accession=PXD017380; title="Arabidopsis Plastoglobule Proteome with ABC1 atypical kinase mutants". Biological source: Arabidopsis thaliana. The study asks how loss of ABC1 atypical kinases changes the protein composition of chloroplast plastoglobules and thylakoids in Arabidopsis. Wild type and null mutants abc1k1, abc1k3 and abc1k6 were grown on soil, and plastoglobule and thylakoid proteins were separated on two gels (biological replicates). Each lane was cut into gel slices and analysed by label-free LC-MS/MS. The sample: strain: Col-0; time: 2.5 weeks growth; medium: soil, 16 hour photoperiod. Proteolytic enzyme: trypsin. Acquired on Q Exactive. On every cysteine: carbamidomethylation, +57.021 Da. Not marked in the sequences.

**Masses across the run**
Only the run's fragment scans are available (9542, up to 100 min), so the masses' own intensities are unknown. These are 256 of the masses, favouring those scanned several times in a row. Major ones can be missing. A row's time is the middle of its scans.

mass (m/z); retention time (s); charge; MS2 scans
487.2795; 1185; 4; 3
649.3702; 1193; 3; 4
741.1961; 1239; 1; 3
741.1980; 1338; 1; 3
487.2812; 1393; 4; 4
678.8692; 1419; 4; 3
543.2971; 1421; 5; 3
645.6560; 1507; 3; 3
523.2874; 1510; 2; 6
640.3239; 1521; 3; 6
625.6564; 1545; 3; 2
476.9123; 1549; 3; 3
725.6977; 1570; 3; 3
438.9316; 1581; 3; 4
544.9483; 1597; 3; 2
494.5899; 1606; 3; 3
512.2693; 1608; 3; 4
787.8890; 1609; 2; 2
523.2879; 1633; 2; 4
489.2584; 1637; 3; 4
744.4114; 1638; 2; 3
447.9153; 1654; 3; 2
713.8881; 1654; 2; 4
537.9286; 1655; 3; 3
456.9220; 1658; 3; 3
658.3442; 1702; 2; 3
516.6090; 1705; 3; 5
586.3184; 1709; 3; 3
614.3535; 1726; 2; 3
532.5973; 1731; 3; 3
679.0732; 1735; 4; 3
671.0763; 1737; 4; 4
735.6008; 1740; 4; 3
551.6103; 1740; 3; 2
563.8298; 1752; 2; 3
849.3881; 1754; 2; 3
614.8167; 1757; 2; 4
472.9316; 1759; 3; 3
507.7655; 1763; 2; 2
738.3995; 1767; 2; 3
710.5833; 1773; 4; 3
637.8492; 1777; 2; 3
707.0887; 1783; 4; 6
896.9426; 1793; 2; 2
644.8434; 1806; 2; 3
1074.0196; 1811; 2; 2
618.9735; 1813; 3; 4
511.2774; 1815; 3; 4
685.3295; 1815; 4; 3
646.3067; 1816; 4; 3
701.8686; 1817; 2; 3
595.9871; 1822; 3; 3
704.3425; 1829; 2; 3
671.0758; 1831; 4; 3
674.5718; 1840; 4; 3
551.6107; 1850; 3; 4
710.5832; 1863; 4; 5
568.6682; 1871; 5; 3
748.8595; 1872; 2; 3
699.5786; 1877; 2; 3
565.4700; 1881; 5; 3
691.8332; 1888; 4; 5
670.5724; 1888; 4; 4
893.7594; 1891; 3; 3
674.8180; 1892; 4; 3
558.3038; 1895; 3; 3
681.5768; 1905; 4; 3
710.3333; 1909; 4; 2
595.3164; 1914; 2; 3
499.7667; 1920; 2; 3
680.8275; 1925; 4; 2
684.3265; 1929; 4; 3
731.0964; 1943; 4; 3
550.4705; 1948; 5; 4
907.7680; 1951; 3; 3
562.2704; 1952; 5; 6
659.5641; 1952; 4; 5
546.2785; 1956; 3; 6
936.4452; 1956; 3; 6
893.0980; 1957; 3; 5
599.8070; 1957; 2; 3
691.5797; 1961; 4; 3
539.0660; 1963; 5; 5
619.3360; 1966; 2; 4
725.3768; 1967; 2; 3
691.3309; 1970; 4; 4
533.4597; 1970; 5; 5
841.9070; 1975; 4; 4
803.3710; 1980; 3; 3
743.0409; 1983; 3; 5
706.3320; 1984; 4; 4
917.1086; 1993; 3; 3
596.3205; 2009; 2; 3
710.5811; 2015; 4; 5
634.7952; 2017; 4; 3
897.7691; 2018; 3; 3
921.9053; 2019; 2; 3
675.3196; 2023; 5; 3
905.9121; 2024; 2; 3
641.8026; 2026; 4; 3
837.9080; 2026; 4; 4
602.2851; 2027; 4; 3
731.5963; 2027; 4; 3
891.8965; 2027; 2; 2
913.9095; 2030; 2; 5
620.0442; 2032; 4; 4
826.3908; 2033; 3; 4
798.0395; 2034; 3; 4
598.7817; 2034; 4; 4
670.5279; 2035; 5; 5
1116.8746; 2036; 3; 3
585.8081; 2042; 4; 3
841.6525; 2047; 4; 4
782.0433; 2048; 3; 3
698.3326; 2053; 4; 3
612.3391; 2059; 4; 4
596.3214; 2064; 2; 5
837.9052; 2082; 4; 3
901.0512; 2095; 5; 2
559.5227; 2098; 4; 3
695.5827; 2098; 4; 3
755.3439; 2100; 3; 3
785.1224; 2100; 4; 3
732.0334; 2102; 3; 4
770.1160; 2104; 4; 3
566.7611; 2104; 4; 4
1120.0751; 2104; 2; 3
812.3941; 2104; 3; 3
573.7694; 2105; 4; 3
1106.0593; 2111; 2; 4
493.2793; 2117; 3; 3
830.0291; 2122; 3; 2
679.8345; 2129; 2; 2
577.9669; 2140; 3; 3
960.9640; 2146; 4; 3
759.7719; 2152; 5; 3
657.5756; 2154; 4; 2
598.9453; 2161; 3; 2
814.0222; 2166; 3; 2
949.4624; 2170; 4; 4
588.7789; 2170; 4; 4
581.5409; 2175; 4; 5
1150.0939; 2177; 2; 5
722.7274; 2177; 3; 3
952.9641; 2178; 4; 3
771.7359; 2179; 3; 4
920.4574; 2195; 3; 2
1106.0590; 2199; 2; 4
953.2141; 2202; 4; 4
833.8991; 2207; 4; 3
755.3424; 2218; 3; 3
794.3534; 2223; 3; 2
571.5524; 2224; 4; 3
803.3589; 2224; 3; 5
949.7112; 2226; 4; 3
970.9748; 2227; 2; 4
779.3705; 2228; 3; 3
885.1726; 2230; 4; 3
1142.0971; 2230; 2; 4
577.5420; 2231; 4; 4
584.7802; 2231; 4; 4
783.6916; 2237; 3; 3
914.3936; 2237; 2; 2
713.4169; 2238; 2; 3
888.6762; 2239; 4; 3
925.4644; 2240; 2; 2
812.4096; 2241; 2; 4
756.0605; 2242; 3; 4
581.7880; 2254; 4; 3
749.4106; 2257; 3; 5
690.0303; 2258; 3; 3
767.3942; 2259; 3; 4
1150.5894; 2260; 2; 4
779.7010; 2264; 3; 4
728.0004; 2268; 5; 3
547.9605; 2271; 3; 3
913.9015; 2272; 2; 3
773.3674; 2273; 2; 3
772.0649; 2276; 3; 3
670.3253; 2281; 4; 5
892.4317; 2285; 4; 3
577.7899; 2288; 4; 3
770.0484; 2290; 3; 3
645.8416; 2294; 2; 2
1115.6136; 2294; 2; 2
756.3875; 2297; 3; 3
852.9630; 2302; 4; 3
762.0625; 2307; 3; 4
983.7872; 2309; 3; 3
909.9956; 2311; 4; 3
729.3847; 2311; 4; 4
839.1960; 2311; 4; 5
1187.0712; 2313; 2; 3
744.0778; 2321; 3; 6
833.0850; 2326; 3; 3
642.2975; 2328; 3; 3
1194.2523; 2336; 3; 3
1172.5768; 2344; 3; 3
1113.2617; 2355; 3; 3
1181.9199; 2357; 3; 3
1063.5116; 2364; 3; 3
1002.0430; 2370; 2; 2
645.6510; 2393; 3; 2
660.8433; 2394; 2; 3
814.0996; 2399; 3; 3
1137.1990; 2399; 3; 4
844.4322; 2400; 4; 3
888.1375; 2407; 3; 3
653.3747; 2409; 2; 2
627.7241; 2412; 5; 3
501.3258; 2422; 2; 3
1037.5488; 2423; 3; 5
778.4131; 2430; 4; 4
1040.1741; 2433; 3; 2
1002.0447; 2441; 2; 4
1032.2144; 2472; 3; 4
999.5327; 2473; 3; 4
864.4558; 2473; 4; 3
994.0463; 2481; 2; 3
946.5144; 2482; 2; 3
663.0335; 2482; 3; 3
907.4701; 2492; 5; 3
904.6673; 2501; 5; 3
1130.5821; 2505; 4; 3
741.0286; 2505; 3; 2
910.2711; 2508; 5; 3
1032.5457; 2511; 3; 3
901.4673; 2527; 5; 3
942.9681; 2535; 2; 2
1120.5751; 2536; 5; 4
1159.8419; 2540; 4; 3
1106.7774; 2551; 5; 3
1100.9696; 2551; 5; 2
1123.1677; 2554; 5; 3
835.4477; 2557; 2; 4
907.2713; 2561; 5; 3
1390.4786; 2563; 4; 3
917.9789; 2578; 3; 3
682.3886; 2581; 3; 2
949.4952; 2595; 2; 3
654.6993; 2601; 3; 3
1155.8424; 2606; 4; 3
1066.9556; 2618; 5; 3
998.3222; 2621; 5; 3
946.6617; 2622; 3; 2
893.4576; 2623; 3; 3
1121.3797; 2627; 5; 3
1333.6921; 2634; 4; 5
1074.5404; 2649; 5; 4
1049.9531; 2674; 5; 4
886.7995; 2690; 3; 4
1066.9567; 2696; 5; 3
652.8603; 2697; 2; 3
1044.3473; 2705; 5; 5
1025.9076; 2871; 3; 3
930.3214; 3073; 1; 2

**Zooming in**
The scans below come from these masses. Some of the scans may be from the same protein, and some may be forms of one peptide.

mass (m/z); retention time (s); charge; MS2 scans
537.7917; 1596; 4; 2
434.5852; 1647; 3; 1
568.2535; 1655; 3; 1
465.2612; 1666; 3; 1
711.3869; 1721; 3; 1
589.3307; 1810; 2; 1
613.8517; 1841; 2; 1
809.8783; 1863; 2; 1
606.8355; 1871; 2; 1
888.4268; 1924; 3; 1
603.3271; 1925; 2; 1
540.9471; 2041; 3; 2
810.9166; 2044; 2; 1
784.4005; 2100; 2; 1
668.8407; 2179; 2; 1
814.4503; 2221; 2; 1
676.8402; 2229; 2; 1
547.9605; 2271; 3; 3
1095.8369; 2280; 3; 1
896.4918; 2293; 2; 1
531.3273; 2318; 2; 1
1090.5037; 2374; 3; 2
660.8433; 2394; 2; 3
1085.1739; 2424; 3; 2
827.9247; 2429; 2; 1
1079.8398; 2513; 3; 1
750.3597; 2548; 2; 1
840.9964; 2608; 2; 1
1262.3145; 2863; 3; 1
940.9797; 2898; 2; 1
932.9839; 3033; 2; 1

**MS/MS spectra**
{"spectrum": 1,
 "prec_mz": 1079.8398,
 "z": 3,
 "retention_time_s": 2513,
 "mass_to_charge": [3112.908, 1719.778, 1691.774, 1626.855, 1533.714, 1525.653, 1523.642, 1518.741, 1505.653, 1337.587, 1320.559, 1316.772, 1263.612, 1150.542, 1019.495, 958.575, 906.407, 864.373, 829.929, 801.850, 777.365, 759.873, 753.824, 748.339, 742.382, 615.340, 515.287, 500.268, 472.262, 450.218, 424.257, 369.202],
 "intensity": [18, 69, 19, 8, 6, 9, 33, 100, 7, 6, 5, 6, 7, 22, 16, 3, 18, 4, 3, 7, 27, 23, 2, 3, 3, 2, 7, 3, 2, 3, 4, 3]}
Top hit: LMDYGFHGPTMSWPVPGTLMIEPTESESK
Certainty: 0.90
Source protein: Glycine dehydrogenase (decarboxylating) 1, mitochondrial (GLDP1, Q94B78) (or a close relative)
Peak identities:
ion	m/z
y4+	450.22
y7+	777.37
y8+	906.41
y9+	1019.50
y10+	1150.54
y11+	1263.61
y14+	1518.74
y14++	759.87
b7+	864.37
b12+	1337.59
b13+	1523.64
b15+	1719.78
b13-H2O+	1505.65
b14-H2O++	801.85
a15+	1691.77

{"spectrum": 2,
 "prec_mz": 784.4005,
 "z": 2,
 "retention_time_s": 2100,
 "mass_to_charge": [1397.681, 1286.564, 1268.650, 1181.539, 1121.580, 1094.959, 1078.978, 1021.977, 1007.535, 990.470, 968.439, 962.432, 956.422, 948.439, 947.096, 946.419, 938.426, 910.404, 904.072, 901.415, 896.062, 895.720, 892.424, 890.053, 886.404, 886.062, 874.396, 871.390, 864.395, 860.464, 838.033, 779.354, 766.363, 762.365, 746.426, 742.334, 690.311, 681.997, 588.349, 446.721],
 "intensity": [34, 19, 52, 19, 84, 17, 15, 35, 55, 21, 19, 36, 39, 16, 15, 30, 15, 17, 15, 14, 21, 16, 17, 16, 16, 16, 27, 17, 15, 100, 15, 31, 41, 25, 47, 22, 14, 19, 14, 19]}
Top hit: AVEFNFNGTTAQLR
Certainty: 0.99
Source protein: Aconitate hydratase 1 (ACO1, Q42560)
Peak identities:
ion	m/z
y5+	588.35
y7+	746.43
y8+	860.46
y9+	1007.54
y10+	1121.58
y11+	1268.65
y12+	1397.68

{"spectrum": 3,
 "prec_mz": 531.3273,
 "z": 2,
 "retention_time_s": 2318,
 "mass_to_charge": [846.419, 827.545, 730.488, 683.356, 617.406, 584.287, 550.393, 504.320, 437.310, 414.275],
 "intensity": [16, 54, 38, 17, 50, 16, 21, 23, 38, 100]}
Top hit: YAPLILIMK
Certainty: 0.99
Source protein: Polyribonucleotide nucleotidyltransferase 1, chloroplastic (PNP1, Q8GZQ3)
Peak identities:
ion	m/z
y4+	504.32
y5+	617.41
y6+	730.49
y7+	827.55
y7++	414.28
int(PLIL)	437.31
int(PLILI)	550.39

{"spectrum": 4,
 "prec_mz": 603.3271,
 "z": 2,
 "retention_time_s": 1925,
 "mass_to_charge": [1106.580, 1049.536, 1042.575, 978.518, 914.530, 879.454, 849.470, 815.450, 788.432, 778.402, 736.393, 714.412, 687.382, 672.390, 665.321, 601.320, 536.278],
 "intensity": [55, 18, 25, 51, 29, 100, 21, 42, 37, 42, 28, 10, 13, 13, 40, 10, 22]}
Top hit: VGGITLEIM(ox)EK
Certainty: 0.99
Source protein: Polyribonucleotide nucleotidyltransferase 1, chloroplastic (PNP1, Q8GZQ3)
Peak identities:
ion	m/z
y4+	536.28
y5+	665.32
y6+	778.40
y7+	879.45
y10+	1106.58
y5-CH4SO+	601.32
y7-CH4SO+	815.45
y10-CH4SO+	1042.58

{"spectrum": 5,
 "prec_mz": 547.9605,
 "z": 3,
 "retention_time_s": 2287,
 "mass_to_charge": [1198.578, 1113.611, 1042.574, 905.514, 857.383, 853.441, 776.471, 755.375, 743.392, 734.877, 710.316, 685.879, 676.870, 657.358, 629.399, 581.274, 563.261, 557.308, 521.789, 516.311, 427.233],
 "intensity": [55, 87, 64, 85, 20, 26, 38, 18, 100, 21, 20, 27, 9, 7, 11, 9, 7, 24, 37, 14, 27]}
Top hit: unknown

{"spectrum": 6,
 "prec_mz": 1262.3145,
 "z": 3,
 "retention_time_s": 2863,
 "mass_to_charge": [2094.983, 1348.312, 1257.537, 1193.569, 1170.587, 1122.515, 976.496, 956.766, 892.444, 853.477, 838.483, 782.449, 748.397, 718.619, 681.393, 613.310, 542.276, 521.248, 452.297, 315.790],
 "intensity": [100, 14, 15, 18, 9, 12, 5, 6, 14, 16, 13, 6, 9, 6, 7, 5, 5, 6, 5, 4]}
Top hit: TAPLGAISAAPWGSALILPISYTYIAM(ox)M(ox)GSGGLTDASK
Certainty: 0.60
Source protein: Glycine dehydrogenase (decarboxylating) 1, mitochondrial (GLDP1, Q94B78), if the peptide is right
Peak identities:
ion	m/z
y5+	521.25
y8+	748.40
y10+	892.44
y13+	1257.54
y20+	2094.98
b9+	782.45
b10+	853.48
y12-CH4SO+	1122.52

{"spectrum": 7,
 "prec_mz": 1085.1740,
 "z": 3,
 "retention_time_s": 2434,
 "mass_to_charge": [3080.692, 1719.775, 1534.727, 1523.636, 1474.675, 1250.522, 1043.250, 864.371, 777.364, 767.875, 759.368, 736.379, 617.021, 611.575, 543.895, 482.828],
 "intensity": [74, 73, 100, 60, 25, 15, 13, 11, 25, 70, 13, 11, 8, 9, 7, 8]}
Compared with scan 1, the neutral mass is about 16.00 Da heavier. Shared peaks include scan 1's b7+, b13+, b15+ and y7+. Moved by the same mass, divided by the ion's charge: scan 1's y14+ to 1534.73, y14++ to 767.88.
Top hit: LMDYGFHGPTMSWPVPGTLM(ox)IEPTESESK
Certainty: 0.60
Source protein: Glycine dehydrogenase (decarboxylating) 1, mitochondrial (GLDP1, Q94B78) (or a close relative), if the peptide is right
Peak identities:
ion	m/z
y7+	777.36
y14+	1534.73
y14++	767.88
b7+	864.37
b11+	1250.52
b13+	1523.64
b15+	1719.78
y14-NH3++	759.37

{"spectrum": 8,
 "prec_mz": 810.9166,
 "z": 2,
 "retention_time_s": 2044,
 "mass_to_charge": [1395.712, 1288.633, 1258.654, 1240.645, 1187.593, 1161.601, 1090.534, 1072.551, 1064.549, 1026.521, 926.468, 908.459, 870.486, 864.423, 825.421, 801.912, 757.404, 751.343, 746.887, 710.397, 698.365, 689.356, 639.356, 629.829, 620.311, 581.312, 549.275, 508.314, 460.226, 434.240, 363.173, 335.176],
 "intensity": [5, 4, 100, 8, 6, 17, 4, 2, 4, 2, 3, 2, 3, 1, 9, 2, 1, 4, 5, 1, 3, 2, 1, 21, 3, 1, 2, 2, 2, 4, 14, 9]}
Top hit: GAPHPPSLLMADTWK
Certainty: 0.99
Source protein: Glycine dehydrogenase (decarboxylating) 1, mitochondrial (GLDP1, Q94B78) (or a close relative)
Peak identities:
ion	m/z
y3+	434.24
y4+	549.28
y5+	620.31
y6+	751.34
y7+	864.42
y9+	1064.55
y10+	1161.60
y10++	581.31
y11+	1258.65
y11++	629.83
y12+	1395.71
y12++	698.37
y13++	746.89
b4+	363.17
b5+	460.23
b8+	757.40
b9+	870.49
b11+	1072.55
b12+	1187.59
b13+	1288.63
y11-H2O+	1240.65
y12-H2O++	689.36
parent-H2O++	801.91
int(PPSLL)	508.31
int(PPSLLM)	639.36

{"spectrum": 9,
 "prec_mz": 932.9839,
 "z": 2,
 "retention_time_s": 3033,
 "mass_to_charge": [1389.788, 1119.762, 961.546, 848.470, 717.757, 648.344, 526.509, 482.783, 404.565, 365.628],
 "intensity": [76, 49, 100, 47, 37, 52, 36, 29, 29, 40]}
Top hit: DGMTATDLVLTVTQMLR
Certainty: 0.90
Source protein: Aconitate hydratase 1 (ACO1, Q42560)
Peak identities:
ion	m/z
y5+	648.34
y7+	848.47
y8+	961.55
y12+	1389.79

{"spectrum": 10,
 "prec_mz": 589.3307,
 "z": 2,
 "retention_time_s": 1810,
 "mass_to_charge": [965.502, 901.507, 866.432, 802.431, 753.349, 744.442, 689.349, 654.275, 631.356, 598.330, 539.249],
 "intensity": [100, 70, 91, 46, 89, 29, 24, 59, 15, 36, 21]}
Top hit: LVVLVDAM(ox)SSK
Certainty: 0.99
Source protein: Glycine--tRNA ligase, chloroplastic/mitochondrial 2 (EDD1, Q8L785)
Peak identities:
ion	m/z
y5+	539.25
y6+	654.28
y7+	753.35
y8+	866.43
y9+	965.50
y7-CH4SO+	689.35
y8-CH4SO+	802.43
y9-CH4SO+	901.51

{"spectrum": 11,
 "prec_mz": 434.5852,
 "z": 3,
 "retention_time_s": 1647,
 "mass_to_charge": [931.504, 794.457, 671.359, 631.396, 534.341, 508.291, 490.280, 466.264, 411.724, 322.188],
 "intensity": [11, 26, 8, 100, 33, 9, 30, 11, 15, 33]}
Top hit: LEKHYPVLFR
Certainty: 0.99
Source protein: Glycine dehydrogenase (decarboxylating) 1, mitochondrial (GLDP1, Q94B78)
Peak identities:
ion	m/z
y2+	322.19
y4+	534.34
y5+	631.40
y6+	794.46
y7+	931.50
y7++	466.26
b4+	508.29
b5+	671.36
b4-H2O+	490.28

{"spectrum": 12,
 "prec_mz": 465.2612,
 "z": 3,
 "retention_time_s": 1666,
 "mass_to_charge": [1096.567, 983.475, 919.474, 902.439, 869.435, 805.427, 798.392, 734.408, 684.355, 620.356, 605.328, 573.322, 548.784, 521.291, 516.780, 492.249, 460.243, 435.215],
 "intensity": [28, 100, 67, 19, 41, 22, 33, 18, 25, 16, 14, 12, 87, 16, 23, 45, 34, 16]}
Top hit: IAILNANYM(ox)AKR
Certainty: 0.99
Source protein: Glycine dehydrogenase (decarboxylating) 1, mitochondrial (GLDP1, Q94B78) (or a close relative)
Peak identities:
ion	m/z
y4+	521.29
y5+	684.36
y6+	798.39
y7+	869.44
y7++	435.22
y8+	983.48
y8++	492.25
y9+	1096.57
y9++	548.78
y10++	605.33
y5-CH4SO+	620.36
y8-CH4SO+	919.47
y8-CH4SO++	460.24

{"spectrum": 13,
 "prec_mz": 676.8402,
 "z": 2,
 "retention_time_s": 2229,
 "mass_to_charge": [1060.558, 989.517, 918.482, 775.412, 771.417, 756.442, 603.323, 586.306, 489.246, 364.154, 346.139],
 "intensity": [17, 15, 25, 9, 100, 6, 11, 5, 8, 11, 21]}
Top hit: EYAAFPAPW(diox)LR
Certainty: 0.85
Source protein: Glycine dehydrogenase (decarboxylating) 1, mitochondrial (GLDP1, Q94B78) (or a close relative)
Peak identities:
ion	m/z
y4+	603.32
y6+	771.42
y7+	918.48
y8+	989.52
y9+	1060.56
b3+	364.15
y3-NH3+	489.25
y4-NH3+	586.31
b3-H2O+	346.14

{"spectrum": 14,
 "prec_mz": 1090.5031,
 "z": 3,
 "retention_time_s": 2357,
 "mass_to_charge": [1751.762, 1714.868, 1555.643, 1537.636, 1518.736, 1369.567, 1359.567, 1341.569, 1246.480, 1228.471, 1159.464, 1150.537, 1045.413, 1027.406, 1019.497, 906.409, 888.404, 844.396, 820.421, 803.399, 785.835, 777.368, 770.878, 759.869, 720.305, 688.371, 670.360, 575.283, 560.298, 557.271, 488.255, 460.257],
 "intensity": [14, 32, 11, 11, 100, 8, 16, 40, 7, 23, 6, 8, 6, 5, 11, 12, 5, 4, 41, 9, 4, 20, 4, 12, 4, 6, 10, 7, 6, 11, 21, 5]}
Relative to scan 1, the neutral mass is about 31.99 Da heavier. The peaks in common include scan 1's y7+, y8+, y9+, y10+, y14+ and y14++. Moved by the same mass: that scan's b12+ to 1369.57, b13+ to 1555.64, b15+ to 1751.76.
Top hit: LM(ox)DYGFHGPTM(ox)SWPVPGTLMIEPTESESK
Certainty: 0.90
Source protein: Glycine dehydrogenase (decarboxylating) 1, mitochondrial (GLDP1, Q94B78) (or a close relative)
Peak identities:
ion	m/z
y7+	777.37
y8+	906.41
y9+	1019.50
y10+	1150.54
y14+	1518.74
y14++	759.87
y16+	1714.87
b12+	1369.57
b13+	1555.64
b15+	1751.76
y8-H2O+	888.40
b13-H2O+	1537.64
a12+	1341.57

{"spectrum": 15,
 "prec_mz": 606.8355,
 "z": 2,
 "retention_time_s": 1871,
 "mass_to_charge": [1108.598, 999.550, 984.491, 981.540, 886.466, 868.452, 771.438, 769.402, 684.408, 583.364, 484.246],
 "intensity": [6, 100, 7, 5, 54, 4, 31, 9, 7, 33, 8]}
Top hit: NVLDSTPLPTR
Certainty: 0.99
Source protein: Protein SUPPRESSOR OF QUENCHING 1, chloroplastic (SOQ1, Q8VZ10)
Peak identities:
ion	m/z
y5+	583.36
y6+	684.41
y7+	771.44
y8+	886.47
y9+	999.55
y8-H2O+	868.45
y9-H2O+	981.54

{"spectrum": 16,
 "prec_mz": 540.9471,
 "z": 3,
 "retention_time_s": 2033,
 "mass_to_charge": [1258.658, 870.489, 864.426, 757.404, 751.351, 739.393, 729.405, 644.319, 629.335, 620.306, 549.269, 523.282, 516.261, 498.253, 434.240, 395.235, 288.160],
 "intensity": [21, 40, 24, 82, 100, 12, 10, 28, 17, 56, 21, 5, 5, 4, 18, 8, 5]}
The same neutral mass as scan 8, at another charge and at about the same time. The peaks in common include scan 8's b8+, b9+, y3+, y4+, y5+, y6+, y7+ and y11+.
Top hit: GAPHPPSLLMADTWK
Certainty: 0.99
Source protein: Glycine dehydrogenase (decarboxylating) 1, mitochondrial (GLDP1, Q94B78) (or a close relative)
Peak identities:
ion	m/z
y3+	434.24
y4+	549.27
y5+	620.31
y6+	751.35
y7+	864.43
y11+	1258.66
b7+	644.32
b8+	757.40
b9+	870.49
b8-H2O+	739.39
a8+	729.41
int(PHPPS)	516.26

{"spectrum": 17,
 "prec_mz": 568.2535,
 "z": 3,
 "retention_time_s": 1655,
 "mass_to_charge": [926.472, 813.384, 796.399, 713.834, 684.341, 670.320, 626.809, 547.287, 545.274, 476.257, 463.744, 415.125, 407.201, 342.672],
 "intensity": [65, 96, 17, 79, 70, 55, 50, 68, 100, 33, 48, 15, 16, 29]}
Top hit: EM(ox)SSYYLEHASVDR
Certainty: 0.99
Source protein: Glycine--tRNA ligase, chloroplastic/mitochondrial 2 (EDD1, Q8L785)
Peak identities:
ion	m/z
y5+	547.29
y6+	684.34
y6++	342.67
y7+	813.38
y7++	407.20
y8+	926.47
y8++	463.74
y9++	545.27
y10++	626.81
y11++	670.32
y12++	713.83

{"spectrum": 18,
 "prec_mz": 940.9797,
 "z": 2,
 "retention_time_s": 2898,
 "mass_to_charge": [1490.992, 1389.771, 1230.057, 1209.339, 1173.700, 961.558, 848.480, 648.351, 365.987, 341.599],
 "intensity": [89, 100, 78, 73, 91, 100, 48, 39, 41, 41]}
Relative to scan 9, the neutral mass is about 15.99 Da heavier. The peaks in common include scan 9's y5+, y7+, y8+ and y12+.
Top hit: DGM(ox)TATDLVLTVTQMLR
Certainty: 0.90
Source protein: Aconitate hydratase 1 (ACO1, Q42560)
Peak identities:
ion	m/z
y5+	648.35
y7+	848.48
y8+	961.56
y10+	1173.70
y12+	1389.77

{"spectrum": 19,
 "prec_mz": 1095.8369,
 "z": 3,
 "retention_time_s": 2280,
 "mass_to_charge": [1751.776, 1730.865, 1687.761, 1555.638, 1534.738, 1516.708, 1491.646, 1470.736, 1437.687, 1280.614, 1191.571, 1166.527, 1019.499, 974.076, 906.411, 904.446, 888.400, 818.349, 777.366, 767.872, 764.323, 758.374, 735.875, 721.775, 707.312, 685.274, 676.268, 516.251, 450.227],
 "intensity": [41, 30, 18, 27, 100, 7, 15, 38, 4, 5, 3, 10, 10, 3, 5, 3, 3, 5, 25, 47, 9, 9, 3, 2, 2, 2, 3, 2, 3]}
Top hit: LMDYGFHGPTM(diox)SWPVPGTLM(ox)IEPTESESK
Certainty: 0.15
Runners-up: LM(diox)DYGFHGPTMSWPVPGTLM(ox)IEPTESESK 0.10; LMDYGFHGPTMSW(diox)PVPGTLM(ox)IEPTESESK 0.10
Source protein: Glycine dehydrogenase (decarboxylating) 1, mitochondrial (GLDP1, Q94B78) (or a close relative), if the peptide is right
Peak identities, assuming the first:
ion	m/z
y4+	450.23
y7+	777.37
y8+	906.41
y9+	1019.50
y10+	1166.53
y13+	1437.69
y14+	1534.74
y14++	767.87
y16+	1730.87
b12++	685.27
b13+	1555.64
b15+	1751.78
y8-H2O+	888.40
y14-CH4SO+	1470.74
y14-H2O+	1516.71
y14-CH4SO++	735.88
b12-H2O++	676.27
int(PGTLM(ox))	516.25

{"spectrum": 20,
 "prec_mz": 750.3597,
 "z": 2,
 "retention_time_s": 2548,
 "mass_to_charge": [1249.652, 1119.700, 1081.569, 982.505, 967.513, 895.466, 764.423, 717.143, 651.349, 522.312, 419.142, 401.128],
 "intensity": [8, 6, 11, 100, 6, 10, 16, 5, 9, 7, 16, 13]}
Top hit: SDDTVSMIEAYLR
Certainty: 0.99
Source protein: Aconitate hydratase 1 (ACO1, Q42560)
Peak identities:
ion	m/z
y4+	522.31
y5+	651.35
y6+	764.42
y7+	895.47
y8+	982.51
y9+	1081.57
b4+	419.14
b4-H2O+	401.13

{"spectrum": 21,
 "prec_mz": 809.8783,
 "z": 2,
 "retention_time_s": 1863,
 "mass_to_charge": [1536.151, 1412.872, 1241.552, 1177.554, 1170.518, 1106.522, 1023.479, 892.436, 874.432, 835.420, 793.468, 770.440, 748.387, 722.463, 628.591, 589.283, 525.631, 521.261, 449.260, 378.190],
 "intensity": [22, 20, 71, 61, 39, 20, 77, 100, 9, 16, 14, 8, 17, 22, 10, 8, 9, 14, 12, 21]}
Top hit: TYIAM(ox)MGSGGLTDASK
Certainty: 0.90
Source protein: Glycine dehydrogenase (decarboxylating) 1, mitochondrial (GLDP1, Q94B78) (or a close relative)
Peak identities:
ion	m/z
y5+	521.26
y8+	748.39
y9+	835.42
y10+	892.44
y11+	1023.48
y12+	1170.52
y13+	1241.55
y10-H2O+	874.43
y12-CH4SO+	1106.52
y13-CH4SO+	1177.55

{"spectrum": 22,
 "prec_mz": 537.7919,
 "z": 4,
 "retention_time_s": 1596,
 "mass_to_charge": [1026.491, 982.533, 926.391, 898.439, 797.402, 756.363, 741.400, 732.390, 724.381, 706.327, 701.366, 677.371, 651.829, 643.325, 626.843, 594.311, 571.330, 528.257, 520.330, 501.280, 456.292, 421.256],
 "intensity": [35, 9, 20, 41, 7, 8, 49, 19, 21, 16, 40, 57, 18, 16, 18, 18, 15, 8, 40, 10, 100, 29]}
Top hit: AHVIVM(ox)GATNRPNSIDPALR
Certainty: 0.90
Source protein: Cell division control protein 48 homolog A (CDC48A, P54609) (or a close relative)
Peak identities:
ion	m/z
y4+	456.29
y5+	571.33
y9+	982.53
y11++	626.84
y12++	677.37
y14++	741.40
b4+	421.26
b5+	520.33
b7+	724.38
y14-H2O++	732.39

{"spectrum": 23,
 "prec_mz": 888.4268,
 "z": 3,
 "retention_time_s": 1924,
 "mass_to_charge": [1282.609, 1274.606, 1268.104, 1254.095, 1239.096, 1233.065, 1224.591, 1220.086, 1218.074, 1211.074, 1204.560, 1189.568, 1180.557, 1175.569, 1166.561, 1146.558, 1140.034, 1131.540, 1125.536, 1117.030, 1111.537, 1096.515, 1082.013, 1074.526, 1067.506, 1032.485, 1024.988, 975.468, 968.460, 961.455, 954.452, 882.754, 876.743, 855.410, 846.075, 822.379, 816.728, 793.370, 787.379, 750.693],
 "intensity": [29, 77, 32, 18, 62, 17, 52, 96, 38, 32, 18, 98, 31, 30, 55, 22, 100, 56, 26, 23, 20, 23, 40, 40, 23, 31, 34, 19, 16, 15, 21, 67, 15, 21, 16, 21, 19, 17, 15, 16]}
Top hit: not identified

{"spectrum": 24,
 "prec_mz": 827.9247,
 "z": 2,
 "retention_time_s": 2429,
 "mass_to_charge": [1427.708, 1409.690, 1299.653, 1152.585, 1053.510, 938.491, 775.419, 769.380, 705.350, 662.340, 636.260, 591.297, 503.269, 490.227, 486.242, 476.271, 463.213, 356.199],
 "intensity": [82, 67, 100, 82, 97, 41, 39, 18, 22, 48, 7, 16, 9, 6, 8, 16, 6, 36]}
Top hit: VQQFVDYIADLESK
Certainty: 0.99
Source protein: Protein SUPPRESSOR OF QUENCHING 1, chloroplastic (SOQ1, Q8VZ10)
Peak identities:
ion	m/z
y4+	476.27
y5+	591.30
y6+	662.34
y7+	775.42
y8+	938.49
y9+	1053.51
y10+	1152.59
y11+	1299.65
y12+	1427.71
b3+	356.20
b4+	503.27
y12-H2O+	1409.69
y12-H2O++	705.35
y13-H2O++	769.38
b4-NH3+	486.24

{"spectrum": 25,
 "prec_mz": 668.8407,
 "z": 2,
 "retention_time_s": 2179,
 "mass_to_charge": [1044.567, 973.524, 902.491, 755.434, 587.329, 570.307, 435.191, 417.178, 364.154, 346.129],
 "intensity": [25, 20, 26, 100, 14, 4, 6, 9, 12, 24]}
Against scan 13, this peptide measures about 16.00 Da lighter. The peaks in common include scan 13's b3+. Shifted by that mass: that scan's y4+ to 587.33, y6+ to 755.43, y7+ to 902.49, y8+ to 973.52, y9+ to 1044.57.
Top hit: EYAAFPAPW(ox)LR
Certainty: 0.55
Runners-up: EYAAFPAP(ox)WLR 0.15
Source protein: Glycine dehydrogenase (decarboxylating) 1, mitochondrial (GLDP1, Q94B78) (or a close relative), if the peptide is right
Peak identities, assuming the first:
ion	m/z
y4+	587.33
y6+	755.43
y7+	902.49
y8+	973.52
y9+	1044.57
b3+	364.15
b4+	435.19
y4-NH3+	570.31
b4-H2O+	417.18

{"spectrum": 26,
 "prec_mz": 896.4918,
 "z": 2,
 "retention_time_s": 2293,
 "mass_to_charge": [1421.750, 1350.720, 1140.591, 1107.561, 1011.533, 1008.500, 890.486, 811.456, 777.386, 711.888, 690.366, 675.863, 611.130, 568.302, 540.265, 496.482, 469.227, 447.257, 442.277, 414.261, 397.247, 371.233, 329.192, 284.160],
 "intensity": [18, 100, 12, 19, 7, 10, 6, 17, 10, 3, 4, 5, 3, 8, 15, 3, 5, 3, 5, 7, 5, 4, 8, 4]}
Top hit: SGLLAPIEAEPELEVPK
Certainty: 0.90
Source protein: Stromal processing peptidase, chloroplastic (SPP, Q9FIH8)
Peak identities:
ion	m/z
y7+	811.46
y9+	1011.53
y10+	1140.59
y12+	1350.72
y12++	675.86
y13+	1421.75
b4+	371.23
int(PIEAE)	540.27
int(PELEV)	568.30

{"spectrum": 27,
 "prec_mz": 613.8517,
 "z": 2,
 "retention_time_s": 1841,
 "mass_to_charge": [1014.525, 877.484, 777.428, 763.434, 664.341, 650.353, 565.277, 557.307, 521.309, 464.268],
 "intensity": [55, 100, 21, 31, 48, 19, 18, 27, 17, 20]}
Top hit: IVHNIEAVFGK
Certainty: 0.99
Source protein: Stromal processing peptidase, chloroplastic (SPP, Q9FIH8)
Peak identities:
ion	m/z
y5+	521.31
y6+	650.35
y7+	763.43
y8+	877.48
y9+	1014.53
y10++	557.31
b4+	464.27
b7+	777.43

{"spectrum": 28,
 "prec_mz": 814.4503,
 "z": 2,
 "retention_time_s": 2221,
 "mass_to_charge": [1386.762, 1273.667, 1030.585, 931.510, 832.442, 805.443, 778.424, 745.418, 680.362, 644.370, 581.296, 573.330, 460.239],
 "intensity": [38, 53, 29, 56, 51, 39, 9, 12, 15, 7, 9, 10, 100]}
Top hit: QLIDQVVSTALPESK
Certainty: 0.99
Source protein: Clathrin heavy chain 1 (CHC1, Q0WNJ6) (or a close relative)
Peak identities:
ion	m/z
y4+	460.24
y5+	573.33
y6+	644.37
y7+	745.42
y8+	832.44
y9+	931.51
y10+	1030.59
y12+	1273.67
y13+	1386.76
b5-NH3+	581.30
b6-NH3+	680.36
parent-H2O++	805.44

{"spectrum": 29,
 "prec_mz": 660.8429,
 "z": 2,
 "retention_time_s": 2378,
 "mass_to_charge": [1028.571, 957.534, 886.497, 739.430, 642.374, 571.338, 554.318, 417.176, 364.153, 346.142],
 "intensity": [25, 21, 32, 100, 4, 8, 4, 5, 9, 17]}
Compared with scan 13, this peptide measures about 31.99 Da lighter. The peaks in common include scan 13's b3+. Moved by the same mass: that scan's y4+ to 571.34, y6+ to 739.43, y7+ to 886.50, y8+ to 957.53, y9+ to 1028.57.
Top hit: EYAAFPAPWLR
Certainty: 0.99
Source protein: Glycine dehydrogenase (decarboxylating) 1, mitochondrial (GLDP1, Q94B78) (or a close relative)
Peak identities:
ion	m/z
y4+	571.34
y5+	642.37
y6+	739.43
y7+	886.50
y8+	957.53
y9+	1028.57
b3+	364.15
b3-H2O+	346.14
b4-H2O+	417.18

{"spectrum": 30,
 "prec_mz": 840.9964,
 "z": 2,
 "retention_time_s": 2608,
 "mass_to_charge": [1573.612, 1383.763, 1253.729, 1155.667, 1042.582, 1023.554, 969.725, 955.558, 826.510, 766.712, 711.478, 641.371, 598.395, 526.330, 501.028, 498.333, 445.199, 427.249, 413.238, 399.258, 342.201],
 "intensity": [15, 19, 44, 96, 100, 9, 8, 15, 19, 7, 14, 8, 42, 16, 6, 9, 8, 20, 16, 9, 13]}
Top hit: LALEVLSEDLPGILAK
Certainty: 0.99
Source protein: Glycine--tRNA ligase, chloroplastic/mitochondrial 2 (EDD1, Q8L785)
Peak identities:
ion	m/z
y6+	598.40
y7+	711.48
y8+	826.51
y9+	955.56
y10+	1042.58
y11+	1155.67
y13+	1383.76
b4+	427.25
b5+	526.33
a5+	498.33

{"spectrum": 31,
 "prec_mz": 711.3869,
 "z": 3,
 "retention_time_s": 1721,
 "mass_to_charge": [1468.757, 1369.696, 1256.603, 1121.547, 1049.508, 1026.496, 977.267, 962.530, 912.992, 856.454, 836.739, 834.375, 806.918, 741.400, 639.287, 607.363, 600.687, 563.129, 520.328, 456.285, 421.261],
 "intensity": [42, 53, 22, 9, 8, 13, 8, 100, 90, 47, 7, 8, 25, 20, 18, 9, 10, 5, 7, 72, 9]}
Relative to scan 22, this peptide measures about 16.00 Da lighter. Shared peaks include that scan's b4+, b5+ and y14++.
Top hit: AHVIVMGATNRPNSIDPALR
Certainty: 0.90
Source protein: Cell division control protein 48 homolog A (CDC48A, P54609) (or a close relative)
Peak identities:
ion	m/z
y14++	741.40
y15++	806.92
y16++	856.45
y17++	912.99
y18++	962.53
b4+	421.26
b5+	520.33

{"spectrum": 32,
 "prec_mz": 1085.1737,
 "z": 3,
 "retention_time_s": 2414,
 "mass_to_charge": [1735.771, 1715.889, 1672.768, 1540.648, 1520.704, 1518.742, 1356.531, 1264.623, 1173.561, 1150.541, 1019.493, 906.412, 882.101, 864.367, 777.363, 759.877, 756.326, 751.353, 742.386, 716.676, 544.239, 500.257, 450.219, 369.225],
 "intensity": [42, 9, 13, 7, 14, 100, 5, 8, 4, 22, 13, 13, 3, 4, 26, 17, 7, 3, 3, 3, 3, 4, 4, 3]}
Against scan 14, the neutral mass is about 15.99 Da lighter. Shared peaks include that scan's y7+, y8+, y9+, y10+, y14+ and y14++. Shifted by that mass: scan 14's b15+ to 1735.77.
Top hit: LMDYGFHGPTM(ox)SWPVPGTLMIEPTESESK
Certainty: 0.80
Runners-up: LM(ox)DYGFHGPTMSWPVPGTLMIEPTESESK 0.05
Source protein: Glycine dehydrogenase (decarboxylating) 1, mitochondrial (GLDP1, Q94B78) (or a close relative)
Peak identities, assuming the first:
ion	m/z
y4+	450.22
y7+	777.36
y8+	906.41
y9+	1019.49
y10+	1150.54
y14+	1518.74
y14++	759.88
b7+	864.37
b15+	1735.77
y14-NH3++	751.35
int(PGTLM)	500.26

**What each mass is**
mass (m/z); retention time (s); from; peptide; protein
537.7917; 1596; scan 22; AHVIVM(ox)GATNRPNSIDPALR; CDC48A (or a close relative)
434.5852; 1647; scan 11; LEKHYPVLFR; GLDP1
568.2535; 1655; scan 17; EM(ox)SSYYLEHASVDR; EDD1
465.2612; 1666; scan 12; IAILNANYM(ox)AKR; GLDP1 (or a close relative)
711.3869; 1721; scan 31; AHVIVMGATNRPNSIDPALR; CDC48A (or a close relative)
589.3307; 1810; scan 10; LVVLVDAM(ox)SSK; EDD1
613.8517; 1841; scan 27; IVHNIEAVFGK; SPP
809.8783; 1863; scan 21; TYIAM(ox)MGSGGLTDASK; GLDP1 (or a close relative)
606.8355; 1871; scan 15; NVLDSTPLPTR; SOQ1
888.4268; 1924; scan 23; no label; -
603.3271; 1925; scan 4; VGGITLEIM(ox)EK; PNP1
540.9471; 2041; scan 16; GAPHPPSLLMADTWK; GLDP1 (or a close relative)
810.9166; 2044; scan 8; GAPHPPSLLMADTWK; GLDP1 (or a close relative)
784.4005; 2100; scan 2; AVEFNFNGTTAQLR; ACO1
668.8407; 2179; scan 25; EYAAFPAPW(ox)LR (uncertain); GLDP1 (or a close relative), if the peptide is right
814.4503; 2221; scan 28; QLIDQVVSTALPESK; CHC1 (or a close relative)
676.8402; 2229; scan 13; EYAAFPAPW(diox)LR; GLDP1 (or a close relative)
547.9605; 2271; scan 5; no label; -
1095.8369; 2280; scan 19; LMDYGFHGPTM(diox)SWPVPGTLM(ox)IEPTESESK (only a guess); GLDP1 (or a close relative), if the peptide is right
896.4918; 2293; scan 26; SGLLAPIEAEPELEVPK; SPP
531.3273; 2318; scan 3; YAPLILIMK; PNP1
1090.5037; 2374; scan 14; LM(ox)DYGFHGPTM(ox)SWPVPGTLMIEPTESESK; GLDP1 (or a close relative)
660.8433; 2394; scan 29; EYAAFPAPWLR; GLDP1 (or a close relative)
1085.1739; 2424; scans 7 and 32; LMDYGFHGPTM(ox)SWPVPGTLMIEPTESESK (site uncertain); GLDP1 (or a close relative)
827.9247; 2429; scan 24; VQQFVDYIADLESK; SOQ1
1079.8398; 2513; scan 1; LMDYGFHGPTMSWPVPGTLMIEPTESESK; GLDP1 (or a close relative)
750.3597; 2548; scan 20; SDDTVSMIEAYLR; ACO1
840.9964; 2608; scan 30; LALEVLSEDLPGILAK; EDD1
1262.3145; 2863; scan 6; TAPLGAISAAPWGSALILPISYTYIAM(ox)M(ox)GSGGLTDASK (uncertain); GLDP1, if the peptide is right
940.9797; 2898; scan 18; DGM(ox)TATDLVLTVTQMLR; ACO1
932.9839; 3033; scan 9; DGMTATDLVLTVTQMLR; ACO1

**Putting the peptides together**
- Scans 1, 8, 11, 12, 13, 14, 16, 21, 29 and 32: 6 peptides of Glycine dehydrogenase (decarboxylating) 1, mitochondrial (GLDP1, Q94B78). These scans cover residues 839-876, 908-936, 970-984 and 990-1000 of its 1037 residues. 5 of the peptides could also come from a close relative. Scans 6, 7, 19 and 25 may belong here too.
- Scans 2, 9, 18 and 20: 3 peptides of Aconitate hydratase 1 (ACO1, Q42560). These scans cover residues 257-273, 330-342 and 416-429 of its 898 residues.
- Scans 3 and 4: 2 peptides of Polyribonucleotide nucleotidyltransferase 1, chloroplastic (PNP1, Q8GZQ3). These scans cover residues 650-660 and 690-698 of its 922 residues.
- Scans 10, 17 and 30: 3 peptides of Glycine--tRNA ligase, chloroplastic/mitochondrial 2 (EDD1, Q8L785). These scans cover residues 265-278, 434-444 and 506-521 of its 1067 residues.
- Scans 15 and 24: 2 peptides of Protein SUPPRESSOR OF QUENCHING 1, chloroplastic (SOQ1, Q8VZ10). These scans cover residues 377-390 and 542-552 of its 1055 residues.
- Scans 26 and 27: 2 peptides of Stromal processing peptidase, chloroplastic (SPP, Q9FIH8). These scans cover residues 393-403 and 709-725 of its 1265 residues.